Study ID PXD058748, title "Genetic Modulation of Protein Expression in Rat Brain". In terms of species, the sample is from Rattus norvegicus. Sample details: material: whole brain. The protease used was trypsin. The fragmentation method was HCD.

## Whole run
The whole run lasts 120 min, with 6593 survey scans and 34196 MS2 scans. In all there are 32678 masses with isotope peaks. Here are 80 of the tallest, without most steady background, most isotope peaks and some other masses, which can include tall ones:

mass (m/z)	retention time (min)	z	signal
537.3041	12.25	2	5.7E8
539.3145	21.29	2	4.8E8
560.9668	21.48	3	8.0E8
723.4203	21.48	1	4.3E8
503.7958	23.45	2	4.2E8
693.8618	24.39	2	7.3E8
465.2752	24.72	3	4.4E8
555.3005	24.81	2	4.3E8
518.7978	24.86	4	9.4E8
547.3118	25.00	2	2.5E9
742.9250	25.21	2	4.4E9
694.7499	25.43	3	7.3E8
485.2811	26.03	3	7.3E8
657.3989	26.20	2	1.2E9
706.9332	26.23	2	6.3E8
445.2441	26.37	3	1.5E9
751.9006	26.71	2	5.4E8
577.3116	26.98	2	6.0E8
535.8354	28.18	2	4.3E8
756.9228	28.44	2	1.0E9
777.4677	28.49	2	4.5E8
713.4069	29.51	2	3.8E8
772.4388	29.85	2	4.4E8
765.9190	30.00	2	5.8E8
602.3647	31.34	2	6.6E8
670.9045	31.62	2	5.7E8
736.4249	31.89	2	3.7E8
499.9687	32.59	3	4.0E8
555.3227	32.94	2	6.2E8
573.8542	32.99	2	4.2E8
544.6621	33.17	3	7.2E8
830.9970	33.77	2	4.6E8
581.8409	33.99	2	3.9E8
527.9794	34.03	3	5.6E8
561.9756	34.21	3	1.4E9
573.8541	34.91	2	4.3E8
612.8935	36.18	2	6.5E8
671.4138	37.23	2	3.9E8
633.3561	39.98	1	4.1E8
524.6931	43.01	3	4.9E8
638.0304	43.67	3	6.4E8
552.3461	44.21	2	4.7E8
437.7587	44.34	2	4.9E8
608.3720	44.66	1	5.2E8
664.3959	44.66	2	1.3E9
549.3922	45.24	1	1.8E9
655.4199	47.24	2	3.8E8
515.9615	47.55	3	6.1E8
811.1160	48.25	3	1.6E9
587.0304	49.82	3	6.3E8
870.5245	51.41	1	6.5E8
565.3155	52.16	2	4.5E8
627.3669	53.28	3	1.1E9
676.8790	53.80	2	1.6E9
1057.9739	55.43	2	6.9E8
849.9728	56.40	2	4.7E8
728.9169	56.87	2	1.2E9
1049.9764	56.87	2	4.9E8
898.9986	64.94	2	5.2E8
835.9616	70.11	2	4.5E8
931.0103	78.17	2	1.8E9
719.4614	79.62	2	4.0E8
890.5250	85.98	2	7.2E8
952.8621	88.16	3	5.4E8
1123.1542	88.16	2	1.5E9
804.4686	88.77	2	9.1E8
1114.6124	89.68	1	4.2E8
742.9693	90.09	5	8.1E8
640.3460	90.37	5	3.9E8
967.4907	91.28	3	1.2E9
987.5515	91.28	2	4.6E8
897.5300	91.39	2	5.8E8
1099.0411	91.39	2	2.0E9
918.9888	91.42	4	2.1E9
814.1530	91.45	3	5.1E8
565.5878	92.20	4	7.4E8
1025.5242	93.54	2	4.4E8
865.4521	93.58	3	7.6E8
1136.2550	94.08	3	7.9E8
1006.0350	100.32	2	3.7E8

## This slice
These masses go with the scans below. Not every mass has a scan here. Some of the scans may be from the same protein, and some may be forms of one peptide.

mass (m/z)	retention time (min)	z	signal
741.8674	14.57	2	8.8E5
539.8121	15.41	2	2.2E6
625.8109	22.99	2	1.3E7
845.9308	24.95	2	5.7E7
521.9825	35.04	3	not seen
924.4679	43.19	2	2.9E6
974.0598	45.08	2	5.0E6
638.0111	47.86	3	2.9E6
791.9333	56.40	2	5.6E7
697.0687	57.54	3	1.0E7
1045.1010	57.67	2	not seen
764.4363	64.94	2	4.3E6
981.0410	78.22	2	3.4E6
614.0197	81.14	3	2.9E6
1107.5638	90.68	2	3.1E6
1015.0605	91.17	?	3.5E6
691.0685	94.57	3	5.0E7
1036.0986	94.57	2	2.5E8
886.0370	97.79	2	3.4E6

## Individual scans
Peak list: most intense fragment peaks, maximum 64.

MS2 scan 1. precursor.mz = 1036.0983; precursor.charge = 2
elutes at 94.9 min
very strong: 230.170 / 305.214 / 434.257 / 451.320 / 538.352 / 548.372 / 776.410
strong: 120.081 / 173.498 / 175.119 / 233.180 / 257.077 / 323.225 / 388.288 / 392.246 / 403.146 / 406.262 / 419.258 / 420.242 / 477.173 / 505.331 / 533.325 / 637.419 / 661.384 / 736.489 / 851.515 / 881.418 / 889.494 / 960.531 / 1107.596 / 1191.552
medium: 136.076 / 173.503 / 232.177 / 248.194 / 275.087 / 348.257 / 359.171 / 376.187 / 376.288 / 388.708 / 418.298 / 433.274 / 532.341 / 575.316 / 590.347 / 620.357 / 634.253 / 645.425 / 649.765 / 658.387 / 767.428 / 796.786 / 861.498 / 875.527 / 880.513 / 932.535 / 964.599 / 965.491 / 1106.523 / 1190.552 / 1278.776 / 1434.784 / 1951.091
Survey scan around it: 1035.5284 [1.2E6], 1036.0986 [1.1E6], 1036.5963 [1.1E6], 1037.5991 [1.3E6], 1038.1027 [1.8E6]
Assigned peaks: 451.320 [y_1 +K(+304.21)], 538.352 [y_2 +S], 637.419 [y_3 +V], 736.489 [y_4 +V], 851.515 [y_5 +D], 964.599 [y_6 +L], 434.257 [b_1 +(+304.21)-E], 533.325 [b_2 +V], 661.384 [b_3 +Q], 776.410 [b_4 +D], 889.494 [b_5 +L], 960.531 [b_6 +A], 1107.596 [b_7 +F], 1434.784 [b_10 +LDV], 406.262 [a_1], 505.331 [a_2], 861.498 [a_5], 932.535 [a_6], 376.187 [FLD internal], 120.081 [immonium F], 305.214 [whole tag]
Ranked matches:
  (+304.21)-EVQDLAFLDVVSK(+304.21)	confident

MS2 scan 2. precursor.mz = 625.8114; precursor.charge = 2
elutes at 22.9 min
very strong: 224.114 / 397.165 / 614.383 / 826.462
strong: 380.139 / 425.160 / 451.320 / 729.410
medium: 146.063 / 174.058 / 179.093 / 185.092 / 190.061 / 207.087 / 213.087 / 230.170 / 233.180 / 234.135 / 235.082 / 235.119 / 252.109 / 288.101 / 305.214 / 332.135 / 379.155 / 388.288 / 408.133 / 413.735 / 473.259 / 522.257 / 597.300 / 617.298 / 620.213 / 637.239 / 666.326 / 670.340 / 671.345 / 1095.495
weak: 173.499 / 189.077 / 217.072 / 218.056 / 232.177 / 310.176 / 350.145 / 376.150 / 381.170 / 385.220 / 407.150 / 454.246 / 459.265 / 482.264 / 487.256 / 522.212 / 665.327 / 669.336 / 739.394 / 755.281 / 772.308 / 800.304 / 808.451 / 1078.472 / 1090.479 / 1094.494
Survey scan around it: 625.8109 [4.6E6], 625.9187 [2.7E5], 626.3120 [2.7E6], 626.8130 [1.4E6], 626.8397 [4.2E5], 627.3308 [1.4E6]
Assigned peaks: 451.320 [y_1 +K(+304.21)], 614.383 [y_2 +Y], 729.410 [y_3 +D], 826.462 [y_4 +P], 413.735 [y_4 2+], 482.264 [y_5 2+ +H], 174.058 [b_1 +(+42.01)-M], 288.101 [b_2 +N], 425.160 [b_3 +H], 522.212 [b_4 +P], 637.239 [b_5 +D], 800.304 [b_6 +Y], 808.451 [y_4-H2O], 473.259 [y_5-H2O 2+], 407.150 [b_3-H2O], 408.133 [b_3-NH3], 620.213 [b_5-NH3], 146.063 [a_1], 397.165 [a_3], 772.308 [a_6], 617.298 [prec-NH3 2+], 185.092 [PD-CO internal], 213.087 [PD internal], 224.114 [NH-CO internal], 235.119 [HP internal], 252.109 [NH internal], 350.145 [HPD internal], 376.150 [PDY internal], 305.214 [whole tag]
Ranked matches:
  (+42.01)-MNHPDYK(+304.21)	confident

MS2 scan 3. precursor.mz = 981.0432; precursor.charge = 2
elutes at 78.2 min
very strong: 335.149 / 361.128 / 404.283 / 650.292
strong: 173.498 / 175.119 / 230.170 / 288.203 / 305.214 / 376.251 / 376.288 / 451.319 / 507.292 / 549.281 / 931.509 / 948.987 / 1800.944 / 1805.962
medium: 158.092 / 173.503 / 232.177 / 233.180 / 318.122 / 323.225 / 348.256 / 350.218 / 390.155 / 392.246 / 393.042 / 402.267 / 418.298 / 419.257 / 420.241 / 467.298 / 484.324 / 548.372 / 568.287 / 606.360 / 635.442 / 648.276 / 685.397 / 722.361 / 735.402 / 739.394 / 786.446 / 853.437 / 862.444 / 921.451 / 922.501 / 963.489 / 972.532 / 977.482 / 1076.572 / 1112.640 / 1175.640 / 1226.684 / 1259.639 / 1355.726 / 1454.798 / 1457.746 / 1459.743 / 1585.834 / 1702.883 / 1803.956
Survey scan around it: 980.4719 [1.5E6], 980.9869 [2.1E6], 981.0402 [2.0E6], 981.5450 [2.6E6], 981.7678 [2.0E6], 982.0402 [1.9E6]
Assigned peaks: 484.324 [y_4], 685.397 [y_6 +SN], 786.446 [y_7 +T], 1112.640 [y_11], 1226.684 [y_12 +N], 1355.726 [y_13 +E], 1454.798 [y_14 +V], 1585.834 [y_15 +M], 376.251 [b_1 +(+304.21)-A], 507.292 [b_2 +M], 606.360 [b_3 +V], 735.402 [b_4 +E], 963.489 [b_7 +NGG], 1076.572 [b_8 +L], 1175.640 [b_9 +V], 922.501 [b_15 2+], 467.298 [y_4-NH3], 1459.743 [b_12-H2O], 348.256 [a_1], 972.532 [prec-NH3 2+], 305.214 [whole tag]
Ranked matches:
  (+304.21)-AMVENGGLVTSNPLRV	confident

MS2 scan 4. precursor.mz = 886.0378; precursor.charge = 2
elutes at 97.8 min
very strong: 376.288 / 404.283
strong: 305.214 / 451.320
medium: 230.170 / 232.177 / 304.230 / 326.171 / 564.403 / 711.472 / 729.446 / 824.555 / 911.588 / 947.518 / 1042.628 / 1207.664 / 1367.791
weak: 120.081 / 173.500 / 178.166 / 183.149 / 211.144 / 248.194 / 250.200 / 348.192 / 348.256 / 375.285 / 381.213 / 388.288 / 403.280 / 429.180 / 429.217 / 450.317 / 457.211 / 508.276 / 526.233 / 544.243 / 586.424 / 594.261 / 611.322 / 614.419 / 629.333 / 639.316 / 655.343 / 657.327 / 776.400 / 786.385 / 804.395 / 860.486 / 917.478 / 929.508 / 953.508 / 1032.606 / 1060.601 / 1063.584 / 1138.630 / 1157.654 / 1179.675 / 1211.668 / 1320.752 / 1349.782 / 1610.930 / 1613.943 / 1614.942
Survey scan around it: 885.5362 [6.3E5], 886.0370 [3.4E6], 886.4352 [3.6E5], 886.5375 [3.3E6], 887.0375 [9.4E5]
Assigned peaks: 451.320 [y_1 +K(+304.21)], 564.403 [y_2 +L], 711.472 [y_3 +F], 824.555 [y_4 +L], 911.588 [y_5 +S], 1042.628 [y_6 +M], 1157.654 [y_7 +D], 1367.791 [y_9 +PL], 404.283 [b_1 +(+304.21)-V], 614.419 [b_3 +PL], 729.446 [b_4 +D], 860.486 [b_5 +M], 947.518 [b_6 +S], 1060.601 [b_7 +L], 1207.664 [b_8 +F], 1320.752 [b_9 +L], 1349.782 [y_9-H2O], 929.508 [b_6-H2O], 376.288 [a_1], 586.424 [a_3], 1032.606 [a_7], 1179.675 [a_8], 183.149 [PL-CO internal], 211.144 [PL internal], 326.171 [PLD internal], 348.192 [SLF internal], 457.211 [PLDM internal], 544.243 [PLDMS internal], 657.327 [PLDMSL internal], 120.081 [immonium F], 305.214 [whole tag]
Ranked matches:
  (+304.21)-VPLDMSLFLK(+304.21)	confident

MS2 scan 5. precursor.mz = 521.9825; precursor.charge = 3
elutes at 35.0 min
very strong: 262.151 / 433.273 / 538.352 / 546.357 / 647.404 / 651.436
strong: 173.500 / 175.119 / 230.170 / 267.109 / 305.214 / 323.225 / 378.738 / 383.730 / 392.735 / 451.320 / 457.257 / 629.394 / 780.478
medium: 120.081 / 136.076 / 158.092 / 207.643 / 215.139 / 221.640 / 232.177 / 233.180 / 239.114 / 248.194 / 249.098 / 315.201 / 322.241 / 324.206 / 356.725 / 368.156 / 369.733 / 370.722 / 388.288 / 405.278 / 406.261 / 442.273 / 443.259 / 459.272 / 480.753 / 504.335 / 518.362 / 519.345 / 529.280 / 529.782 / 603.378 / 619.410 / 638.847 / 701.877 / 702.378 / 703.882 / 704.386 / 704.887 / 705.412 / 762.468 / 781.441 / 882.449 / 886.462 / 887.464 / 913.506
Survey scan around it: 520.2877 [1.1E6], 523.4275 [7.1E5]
Assigned peaks: 451.320 [y_1 +K(+304.21)], 538.352 [y_2 +S], 651.436 [y_3 +L], 780.478 [y_4 +E], 459.272 [y_5 2+ +H], 433.273 [b_1 +(+304.21)-Q], 546.357 [b_2 +L], 647.404 [b_3 +T], 392.735 [b_4 2+ +H], 913.506 [b_5 +E], 457.257 [b_5 2+], 762.468 [y_4-H2O], 629.394 [b_3-H2O], 383.730 [b_4-H2O 2+], 405.278 [a_1], 518.362 [a_2], 619.410 [a_3], 215.139 [LT internal], 239.114 [TH internal], 249.098 [HE-H2O internal], 267.109 [HE internal], 368.156 [THE internal], 305.214 [whole tag]
Ranked matches:
  (+304.21)-QLTHELSK(+304.21)	confident

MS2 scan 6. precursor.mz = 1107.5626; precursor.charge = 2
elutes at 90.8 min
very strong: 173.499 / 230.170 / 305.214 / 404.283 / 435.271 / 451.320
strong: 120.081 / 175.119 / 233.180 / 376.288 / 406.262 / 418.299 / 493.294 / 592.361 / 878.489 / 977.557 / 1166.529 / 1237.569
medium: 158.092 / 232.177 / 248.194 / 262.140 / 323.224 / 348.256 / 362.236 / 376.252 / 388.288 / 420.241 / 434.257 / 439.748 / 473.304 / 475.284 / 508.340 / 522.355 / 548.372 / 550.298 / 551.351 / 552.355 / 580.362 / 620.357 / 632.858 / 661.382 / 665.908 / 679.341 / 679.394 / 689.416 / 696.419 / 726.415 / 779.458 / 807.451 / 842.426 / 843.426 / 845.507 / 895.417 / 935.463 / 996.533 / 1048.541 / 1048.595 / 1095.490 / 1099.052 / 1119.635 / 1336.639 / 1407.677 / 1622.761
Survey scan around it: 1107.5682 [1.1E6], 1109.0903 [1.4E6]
Assigned peaks: 175.119 [y_1 +R], 435.271 [y_3 +FL], 550.298 [y_4 +D], 679.341 [y_5 +E], 895.417 [y_7 +SE], 1095.490 [y_9 +AE], 1166.529 [y_10 +A], 1237.569 [y_11 +A], 1336.639 [y_12 +V], 1407.677 [y_13 +A], 1622.761 [y_15 +SQ], 406.262 [b_1 +(+304.21)-T], 493.294 [b_2 +S], 592.361 [b_3 +V], 679.394 [b_4 +S], 807.451 [b_5 +Q], 878.489 [b_6 +A], 977.557 [b_7 +V], 1048.595 [b_8 +A], 1119.635 [b_9 +A], 158.092 [y_1-NH3], 475.284 [b_2-H2O], 661.382 [b_4-H2O], 779.458 [a_5], 1099.052 [prec-NH3 2+], 120.081 [immonium F], 305.214 [whole tag]
Ranked matches:
  (+304.21)-TSVSQAVAAAESEEDFLR	confident

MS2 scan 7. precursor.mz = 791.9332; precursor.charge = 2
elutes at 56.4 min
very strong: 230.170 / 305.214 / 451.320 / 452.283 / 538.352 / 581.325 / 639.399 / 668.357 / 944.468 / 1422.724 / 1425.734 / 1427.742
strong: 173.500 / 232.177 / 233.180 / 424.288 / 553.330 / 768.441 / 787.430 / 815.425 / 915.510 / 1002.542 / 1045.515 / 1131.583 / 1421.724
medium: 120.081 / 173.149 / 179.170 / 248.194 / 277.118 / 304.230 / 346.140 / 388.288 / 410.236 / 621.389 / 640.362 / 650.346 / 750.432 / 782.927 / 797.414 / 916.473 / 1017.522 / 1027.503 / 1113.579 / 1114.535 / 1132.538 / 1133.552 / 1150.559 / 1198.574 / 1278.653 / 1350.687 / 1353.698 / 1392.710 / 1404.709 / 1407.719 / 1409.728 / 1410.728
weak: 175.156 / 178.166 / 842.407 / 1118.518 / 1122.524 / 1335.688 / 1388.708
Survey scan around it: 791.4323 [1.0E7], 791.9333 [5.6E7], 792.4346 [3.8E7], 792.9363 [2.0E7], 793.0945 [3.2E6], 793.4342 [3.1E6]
Assigned peaks: 451.320 [y_1 +K(+304.21)], 538.352 [y_2 +S], 639.399 [y_3 +T], 768.441 [y_4 +E], 915.510 [y_5 +F], 1002.542 [y_6 +S], 1131.583 [y_7 +E], 452.283 [b_1 +(+304.21)-F], 581.325 [b_2 +E], 668.357 [b_3 +S], 815.425 [b_4 +F], 944.468 [b_5 +E], 1045.515 [b_6 +T], 1132.538 [b_7 +S], 621.389 [y_3-H2O], 750.432 [y_4-H2O], 1113.579 [y_7-H2O], 650.346 [b_3-H2O], 797.414 [b_4-H2O], 1027.503 [b_6-H2O], 1114.535 [b_7-H2O], 424.288 [a_1], 553.330 [a_2], 640.362 [a_3], 787.430 [a_4], 916.473 [a_5], 1017.522 [a_6], 782.927 [prec-H2O 2+], 277.118 [FE internal], 120.081 [immonium F], 305.214 [whole tag]
Ranked matches:
  (+304.21)-FESFETSK(+304.21)	confident

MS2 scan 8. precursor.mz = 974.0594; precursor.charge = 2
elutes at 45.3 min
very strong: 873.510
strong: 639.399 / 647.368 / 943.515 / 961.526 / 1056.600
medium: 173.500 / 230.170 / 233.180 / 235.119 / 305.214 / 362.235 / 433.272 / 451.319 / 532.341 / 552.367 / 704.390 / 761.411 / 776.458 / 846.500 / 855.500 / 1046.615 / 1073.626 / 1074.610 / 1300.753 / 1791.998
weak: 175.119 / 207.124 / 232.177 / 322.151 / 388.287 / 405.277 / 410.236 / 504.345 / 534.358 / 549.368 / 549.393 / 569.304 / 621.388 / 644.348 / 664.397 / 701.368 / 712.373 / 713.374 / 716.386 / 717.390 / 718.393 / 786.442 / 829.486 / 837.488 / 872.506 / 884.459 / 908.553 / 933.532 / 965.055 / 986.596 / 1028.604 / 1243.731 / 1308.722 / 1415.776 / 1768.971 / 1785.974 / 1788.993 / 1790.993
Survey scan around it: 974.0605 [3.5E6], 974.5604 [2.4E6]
Assigned peaks: 451.319 [y_1 +K(+304.21)], 552.367 [y_2 +T], 639.399 [y_3 +S], 776.458 [y_4 +H], 873.510 [y_5 +P], 986.596 [y_6 +I], 1073.626 [y_7 +S], 1243.731 [y_9 +GL], 1300.753 [y_10 +G], 1415.776 [y_11 +D], 362.235 [b_1 +(+304.21)-G], 433.272 [b_2 +A], 532.341 [b_3 +V], 647.368 [b_4 +D], 704.390 [b_5 +G], 761.411 [b_6 +G], 961.526 [b_8 +LS], 1074.610 [b_9 +I], 1308.722 [b_11 +PH], 534.358 [y_2-H2O], 621.388 [y_3-H2O], 855.500 [y_5-H2O], 943.515 [b_8-H2O], 1056.600 [b_9-H2O], 405.277 [a_2], 504.345 [a_3], 933.532 [a_8], 1046.615 [a_9], 965.055 [prec-H2O 2+], 207.124 [PH-CO internal], 235.119 [PH internal], 322.151 [PHS internal], 305.214 [whole tag]
Ranked matches:
  (+304.21)-GAVDGGLSIPHSTK(+304.21)	confident

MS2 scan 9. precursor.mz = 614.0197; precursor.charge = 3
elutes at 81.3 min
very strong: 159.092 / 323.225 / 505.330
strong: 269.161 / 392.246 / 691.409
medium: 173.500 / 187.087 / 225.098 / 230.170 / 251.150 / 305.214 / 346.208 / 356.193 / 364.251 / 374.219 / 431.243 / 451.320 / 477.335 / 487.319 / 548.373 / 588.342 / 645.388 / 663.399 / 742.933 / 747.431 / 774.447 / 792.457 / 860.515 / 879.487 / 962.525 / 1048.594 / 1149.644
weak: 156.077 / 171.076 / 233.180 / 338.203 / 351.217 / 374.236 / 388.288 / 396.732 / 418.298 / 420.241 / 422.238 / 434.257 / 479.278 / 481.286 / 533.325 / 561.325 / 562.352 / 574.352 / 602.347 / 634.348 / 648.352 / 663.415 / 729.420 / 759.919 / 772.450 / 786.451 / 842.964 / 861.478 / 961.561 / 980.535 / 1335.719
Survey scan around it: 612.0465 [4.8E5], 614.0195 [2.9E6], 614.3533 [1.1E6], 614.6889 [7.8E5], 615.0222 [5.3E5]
Assigned peaks: 451.320 [y_1 +K(+304.21)], 645.388 [y_3 +HG], 792.457 [y_4 +F], 396.732 [y_4 2+], 1335.719 [y_8], 418.298 [b_1 +(+304.21)-L], 505.330 [b_2 +S], 1048.594 [b_6], 487.319 [b_2-H2O], 747.431 [b_4-H2O], 477.335 [a_2], 159.092 [immonium W], 305.214 [whole tag]
Ranked matches:
  (+304.21)-LSLM(+15.99)PWFHGK(+304.21)	probable

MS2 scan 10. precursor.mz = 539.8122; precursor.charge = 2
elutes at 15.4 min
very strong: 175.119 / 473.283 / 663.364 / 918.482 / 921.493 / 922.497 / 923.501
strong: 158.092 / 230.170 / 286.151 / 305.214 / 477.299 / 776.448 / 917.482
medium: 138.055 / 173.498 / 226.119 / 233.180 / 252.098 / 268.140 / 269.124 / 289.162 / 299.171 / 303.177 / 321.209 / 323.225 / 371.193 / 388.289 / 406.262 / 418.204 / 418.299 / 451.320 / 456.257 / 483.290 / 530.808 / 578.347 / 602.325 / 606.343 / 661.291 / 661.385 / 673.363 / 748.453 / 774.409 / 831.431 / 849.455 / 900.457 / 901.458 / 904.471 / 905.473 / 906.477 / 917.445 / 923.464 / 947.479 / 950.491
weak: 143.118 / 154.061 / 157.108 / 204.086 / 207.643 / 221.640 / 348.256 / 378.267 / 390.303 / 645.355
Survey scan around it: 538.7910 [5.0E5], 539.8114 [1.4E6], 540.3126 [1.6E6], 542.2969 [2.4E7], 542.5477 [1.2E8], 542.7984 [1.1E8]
Assigned peaks: 175.119 [y_1 +R], 303.177 [y_2 +Q], 473.283 [y_4 +GL], 602.325 [y_5 +E], 673.363 [y_6 +A], 406.262 [b_1 +(+304.21)-T], 477.299 [b_2 +A], 606.343 [b_3 +E], 663.364 [b_4 +G], 776.448 [b_5 +L], 157.108 [y_1-H2O], 158.092 [y_1-NH3], 286.151 [y_2-NH3], 456.257 [y_4-NH3], 645.355 [b_4-H2O], 378.267 [a_1], 578.347 [a_3], 748.453 [a_5], 530.808 [prec-H2O 2+], 299.171 [GLQ internal], 371.193 [AEGL internal], 305.214 [whole tag]
Ranked matches:
  (+304.21)-TAEGLQR	confident

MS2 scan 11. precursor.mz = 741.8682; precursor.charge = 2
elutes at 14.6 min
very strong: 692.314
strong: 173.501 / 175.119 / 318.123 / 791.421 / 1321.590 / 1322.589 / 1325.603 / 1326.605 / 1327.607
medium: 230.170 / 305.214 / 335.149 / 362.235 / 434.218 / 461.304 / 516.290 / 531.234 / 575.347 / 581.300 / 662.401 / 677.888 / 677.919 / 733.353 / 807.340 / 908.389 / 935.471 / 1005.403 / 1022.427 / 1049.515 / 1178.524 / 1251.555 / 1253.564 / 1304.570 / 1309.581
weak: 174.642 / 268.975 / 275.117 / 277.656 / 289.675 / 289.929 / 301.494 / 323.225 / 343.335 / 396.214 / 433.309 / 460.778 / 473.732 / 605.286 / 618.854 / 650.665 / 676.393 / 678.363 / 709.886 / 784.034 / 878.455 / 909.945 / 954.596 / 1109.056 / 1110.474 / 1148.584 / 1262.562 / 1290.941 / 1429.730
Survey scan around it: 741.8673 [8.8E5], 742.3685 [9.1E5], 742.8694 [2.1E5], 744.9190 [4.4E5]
Assigned peaks: 175.119 [y_1 +R], 335.149 [y_2 +C(+57.02)], 434.218 [y_3 +V], 605.286 [y_5 +GN], 692.314 [y_6 +S], 807.340 [y_7 +D], 908.389 [y_8 +T], 1022.427 [y_9 +N], 362.235 [b_1 +(+304.21)-G], 461.304 [b_2 +V], 575.347 [b_3 +N], 676.393 [b_4 +T], 791.421 [b_5 +D], 878.455 [b_6 +S], 935.471 [b_7 +G], 1049.515 [b_8 +N], 1148.584 [b_9 +V], 318.123 [y_2-NH3], 531.234 [y_4-NH3], 1005.403 [y_9-NH3], 433.309 [a_2], 733.353 [prec-NH3 2+], 305.214 [whole tag]
Ranked matches:
  (+304.21)-GVNTDSGNVC(+57.02)R	confident

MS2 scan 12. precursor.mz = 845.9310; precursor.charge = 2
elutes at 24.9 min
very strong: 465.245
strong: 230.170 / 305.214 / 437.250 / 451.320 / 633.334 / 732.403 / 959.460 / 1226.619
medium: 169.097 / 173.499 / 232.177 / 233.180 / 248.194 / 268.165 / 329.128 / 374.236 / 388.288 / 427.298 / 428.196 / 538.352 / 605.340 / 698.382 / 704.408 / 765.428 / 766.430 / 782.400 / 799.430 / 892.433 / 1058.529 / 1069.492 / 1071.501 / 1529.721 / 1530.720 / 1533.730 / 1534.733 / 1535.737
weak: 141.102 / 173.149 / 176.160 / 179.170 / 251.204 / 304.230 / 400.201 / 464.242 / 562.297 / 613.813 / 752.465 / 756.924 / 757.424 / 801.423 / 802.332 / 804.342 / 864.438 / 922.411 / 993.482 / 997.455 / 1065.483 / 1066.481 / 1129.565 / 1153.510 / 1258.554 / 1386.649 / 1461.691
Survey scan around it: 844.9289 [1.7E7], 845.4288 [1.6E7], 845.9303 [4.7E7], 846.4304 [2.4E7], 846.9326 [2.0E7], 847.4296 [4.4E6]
Assigned peaks: 451.320 [y_1 +K(+304.21)], 538.352 [y_2 +S], 698.382 [y_3 +C(+57.02)], 799.430 [y_4 +T], 959.460 [y_5 +C(+57.02)], 1058.529 [y_6 +V], 1129.565 [y_7 +A], 1226.619 [y_8 +P], 613.813 [y_8 2+], 465.245 [b_1 +(+304.21)-C(+57.02)], 562.297 [b_2 +P], 633.334 [b_3 +A], 732.403 [b_4 +V], 892.433 [b_5 +C(+57.02)], 993.482 [b_6 +T], 1153.510 [b_7 +C(+57.02)], 782.400 [y_4-NH3], 437.250 [a_1], 605.340 [a_3], 704.408 [a_4], 864.438 [a_5], 141.102 [PA-CO internal], 169.097 [PA internal], 268.165 [PAV internal], 428.196 [PAVC(+57.02) internal], 305.214 [whole tag]
Ranked matches:
  (+304.21)-C(+57.02)PAVC(+57.02)TC(+57.02)SK(+304.21)	confident

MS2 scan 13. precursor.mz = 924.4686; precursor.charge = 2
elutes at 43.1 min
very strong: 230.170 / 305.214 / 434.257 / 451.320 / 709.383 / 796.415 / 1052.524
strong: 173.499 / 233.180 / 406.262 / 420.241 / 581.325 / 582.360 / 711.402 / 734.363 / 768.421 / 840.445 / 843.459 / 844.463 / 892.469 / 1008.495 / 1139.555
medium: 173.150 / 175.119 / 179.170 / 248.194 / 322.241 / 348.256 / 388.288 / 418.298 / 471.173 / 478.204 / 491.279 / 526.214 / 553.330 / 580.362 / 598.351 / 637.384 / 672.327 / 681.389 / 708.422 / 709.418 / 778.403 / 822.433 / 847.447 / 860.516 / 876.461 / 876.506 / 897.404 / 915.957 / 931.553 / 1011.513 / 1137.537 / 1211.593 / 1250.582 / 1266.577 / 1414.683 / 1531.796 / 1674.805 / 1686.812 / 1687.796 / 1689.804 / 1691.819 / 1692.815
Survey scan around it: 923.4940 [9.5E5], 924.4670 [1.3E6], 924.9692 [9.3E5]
Assigned peaks: 451.320 [y_1 +K(+304.21)], 582.360 [y_2 +M], 711.402 [y_3 +E], 840.445 [y_4 +E], 1052.524 [y_6 +PD], 1139.555 [y_7 +S], 1414.683 [y_9 +FQ], 434.257 [b_1 +(+304.21)-E], 581.325 [b_2 +F], 709.383 [b_3 +Q], 796.415 [b_4 +S], 1008.495 [b_6 +PD], 1137.537 [b_7 +E], 1266.577 [b_8 +E], 822.433 [y_4-H2O], 1250.582 [y_8-NH3], 778.403 [b_4-H2O], 406.262 [a_1], 553.330 [a_2], 681.389 [a_3], 768.421 [a_4], 915.957 [prec-NH3 2+], 471.173 [PDEE internal], 305.214 [whole tag]
Ranked matches:
  (+304.21)-EFQSPDEEMK(+304.21)	confident

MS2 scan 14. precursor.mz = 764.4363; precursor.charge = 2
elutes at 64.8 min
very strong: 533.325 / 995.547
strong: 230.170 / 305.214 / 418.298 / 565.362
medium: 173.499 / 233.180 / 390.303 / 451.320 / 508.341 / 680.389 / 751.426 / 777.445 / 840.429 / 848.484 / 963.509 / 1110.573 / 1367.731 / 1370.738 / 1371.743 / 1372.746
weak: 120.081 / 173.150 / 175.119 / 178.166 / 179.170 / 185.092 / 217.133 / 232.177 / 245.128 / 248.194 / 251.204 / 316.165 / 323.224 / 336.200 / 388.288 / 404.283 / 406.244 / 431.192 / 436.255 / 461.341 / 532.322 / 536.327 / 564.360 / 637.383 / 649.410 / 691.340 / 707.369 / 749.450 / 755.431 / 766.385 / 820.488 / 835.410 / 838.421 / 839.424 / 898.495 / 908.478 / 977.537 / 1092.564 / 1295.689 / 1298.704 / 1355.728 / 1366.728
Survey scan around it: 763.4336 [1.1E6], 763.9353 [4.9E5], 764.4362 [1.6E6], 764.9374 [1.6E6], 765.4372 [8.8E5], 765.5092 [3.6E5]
Assigned peaks: 451.320 [y_1 +K(+304.21)], 508.341 [y_2 +G], 565.362 [y_3 +G], 680.389 [y_4 +D], 751.426 [y_5 +A], 898.495 [y_6 +F], 995.547 [y_7 +P], 1110.573 [y_8 +D], 418.298 [b_1 +(+304.21)-L], 533.325 [b_2 +D], 777.445 [b_4 +PF], 848.484 [b_5 +A], 963.509 [b_6 +D], 977.537 [y_7-H2O], 1092.564 [y_8-H2O], 390.303 [a_1], 749.450 [a_4], 820.488 [a_5], 755.431 [prec-H2O 2+], 217.133 [PF-CO internal], 245.128 [PF internal], 316.165 [PFA internal], 431.192 [DPFA internal], 120.081 [immonium F], 305.214 [whole tag]
Ranked matches:
  (+304.21)-LDPFADGGK(+304.21)	confident

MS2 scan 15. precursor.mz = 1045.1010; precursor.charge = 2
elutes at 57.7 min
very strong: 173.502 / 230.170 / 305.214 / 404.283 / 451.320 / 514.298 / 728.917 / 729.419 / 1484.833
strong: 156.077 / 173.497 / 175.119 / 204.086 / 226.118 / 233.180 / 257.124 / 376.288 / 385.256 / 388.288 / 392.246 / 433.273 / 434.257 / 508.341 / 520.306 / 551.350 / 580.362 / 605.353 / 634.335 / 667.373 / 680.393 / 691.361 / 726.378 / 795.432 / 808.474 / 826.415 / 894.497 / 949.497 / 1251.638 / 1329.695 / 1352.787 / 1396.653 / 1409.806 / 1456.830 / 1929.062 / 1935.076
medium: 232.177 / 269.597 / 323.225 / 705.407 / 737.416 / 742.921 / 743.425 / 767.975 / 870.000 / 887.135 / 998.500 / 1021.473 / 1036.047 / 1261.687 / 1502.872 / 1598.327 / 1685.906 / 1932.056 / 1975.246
Assigned peaks: 175.119 [y_1 +R], 385.256 [y_3 +PL], 514.298 [y_4 +E], 726.378 [y_6 +PD], 1352.787 [y_9 +PPK(+304.21)], 1409.806 [y_10 +G], 705.407 [y_10 2+], 1685.906 [y_12 +FE], 404.283 [b_1 +(+304.21)-V], 551.350 [b_2 +F], 680.393 [b_3 +E], 737.416 [b_4 +G], 376.288 [a_1], 305.214 [whole tag]
Ranked matches:
  (+304.21)-VFEGPPK(+304.21)PDEPLR	confident

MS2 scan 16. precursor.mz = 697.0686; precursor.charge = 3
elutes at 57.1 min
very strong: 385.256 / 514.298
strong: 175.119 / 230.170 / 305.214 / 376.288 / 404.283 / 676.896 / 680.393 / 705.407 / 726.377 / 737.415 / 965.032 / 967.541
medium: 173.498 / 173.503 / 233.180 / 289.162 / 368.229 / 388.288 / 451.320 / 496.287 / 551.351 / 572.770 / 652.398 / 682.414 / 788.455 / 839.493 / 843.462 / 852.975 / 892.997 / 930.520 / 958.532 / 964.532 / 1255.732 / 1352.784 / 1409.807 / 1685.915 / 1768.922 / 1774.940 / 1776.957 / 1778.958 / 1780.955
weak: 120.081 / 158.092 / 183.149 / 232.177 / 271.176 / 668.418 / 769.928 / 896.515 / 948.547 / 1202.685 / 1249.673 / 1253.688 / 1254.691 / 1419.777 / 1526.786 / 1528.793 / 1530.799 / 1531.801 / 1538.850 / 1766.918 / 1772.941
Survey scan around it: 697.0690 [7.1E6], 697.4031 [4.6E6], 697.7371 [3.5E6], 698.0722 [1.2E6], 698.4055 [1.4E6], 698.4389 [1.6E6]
The same neutral mass as scan 15, at another charge. Shared peaks include that scan's y_1, y_3, y_4, y_6, y_9, y_10, y_10 2+ and y_12.
Assigned peaks: 175.119 [y_1 +R], 385.256 [y_3 +PL], 514.298 [y_4 +E], 726.377 [y_6 +PD], 1255.732 [y_8 +PK(+304.21)], 1352.784 [y_9 +P], 676.896 [y_9 2+], 1409.807 [y_10 +G], 705.407 [y_10 2+], 1538.850 [y_11 +E], 769.928 [y_11 2+], 1685.915 [y_12 +F], 843.462 [y_12 2+], 404.283 [b_1 +(+304.21)-V], 551.351 [b_2 +F], 680.393 [b_3 +E], 737.415 [b_4 +G], 682.414 [b_7 2+ +PPK(+304.21)], 788.455 [b_9 2+ +PD], 852.975 [b_10 2+ +E], 158.092 [y_1-NH3], 271.176 [y_2-NH3], 368.229 [y_3-NH3], 496.287 [y_4-H2O], 892.997 [b_11-NH3 2+], 376.288 [a_1], 652.398 [a_3], 839.493 [PPK(+304.21)PD internal], 120.081 [immonium F], 305.214 [whole tag]
Ranked matches:
  (+304.21)-VFEGPPK(+304.21)PDEPLR	confident

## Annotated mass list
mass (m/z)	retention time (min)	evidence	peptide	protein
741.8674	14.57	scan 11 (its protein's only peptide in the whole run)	(+304.21)-GVNTDSGNVC(+57.02)R	Pepd (rests on one peptide)
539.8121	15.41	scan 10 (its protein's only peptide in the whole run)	(+304.21)-TAEGLQR	Jmy (rests on one peptide)
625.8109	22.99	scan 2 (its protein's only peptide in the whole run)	(+42.01)-MNHPDYK(+304.21)	Dis3l2 (rests on one peptide)
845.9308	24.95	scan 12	(+304.21)-C(+57.02)PAVC(+57.02)TC(+57.02)SK(+304.21)	Lgi1
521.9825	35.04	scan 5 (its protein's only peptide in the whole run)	(+304.21)-QLTHELSK(+304.21)	Mtcl1 (rests on one peptide)
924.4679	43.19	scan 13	(+304.21)-EFQSPDEEMK(+304.21)	Sf3b1
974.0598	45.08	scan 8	(+304.21)-GAVDGGLSIPHSTK(+304.21)	Rpl5
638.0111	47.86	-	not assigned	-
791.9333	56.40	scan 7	(+304.21)-FESFETSK(+304.21)	Plcb1
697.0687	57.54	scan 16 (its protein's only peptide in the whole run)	(+304.21)-VFEGPPK(+304.21)PDEPLR	Nceh1 (rests on one peptide)
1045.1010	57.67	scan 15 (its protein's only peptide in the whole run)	(+304.21)-VFEGPPK(+304.21)PDEPLR	Nceh1 (rests on one peptide)
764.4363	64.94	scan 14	(+304.21)-LDPFADGGK(+304.21)	Sf3b1
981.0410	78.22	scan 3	(+304.21)-AMVENGGLVTSNPLRV	Acadvl
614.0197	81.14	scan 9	(+304.21)-LSLM(+15.99)PWFHGK(+304.21)	Matk (or a close relative)
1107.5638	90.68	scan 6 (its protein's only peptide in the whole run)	(+304.21)-TSVSQAVAAAESEEDFLR	Tpgs1 (rests on one peptide)
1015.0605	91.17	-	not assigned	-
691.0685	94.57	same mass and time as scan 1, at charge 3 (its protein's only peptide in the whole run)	(+304.21)-EVQDLAFLDVVSK(+304.21)	Rap1gds1 (rests on one peptide)
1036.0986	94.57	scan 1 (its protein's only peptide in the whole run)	(+304.21)-EVQDLAFLDVVSK(+304.21)	Rap1gds1 (rests on one peptide)
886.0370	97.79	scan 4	(+304.21)-VPLDMSLFLK(+304.21)	Myo5a

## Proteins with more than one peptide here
- Scans 13 and 14: 2 peptides of Splicing factor 3B subunit 1 (Sf3b1, G3V7T6). These scans cover residues 133-141 and 776-785 of its 1304 residues.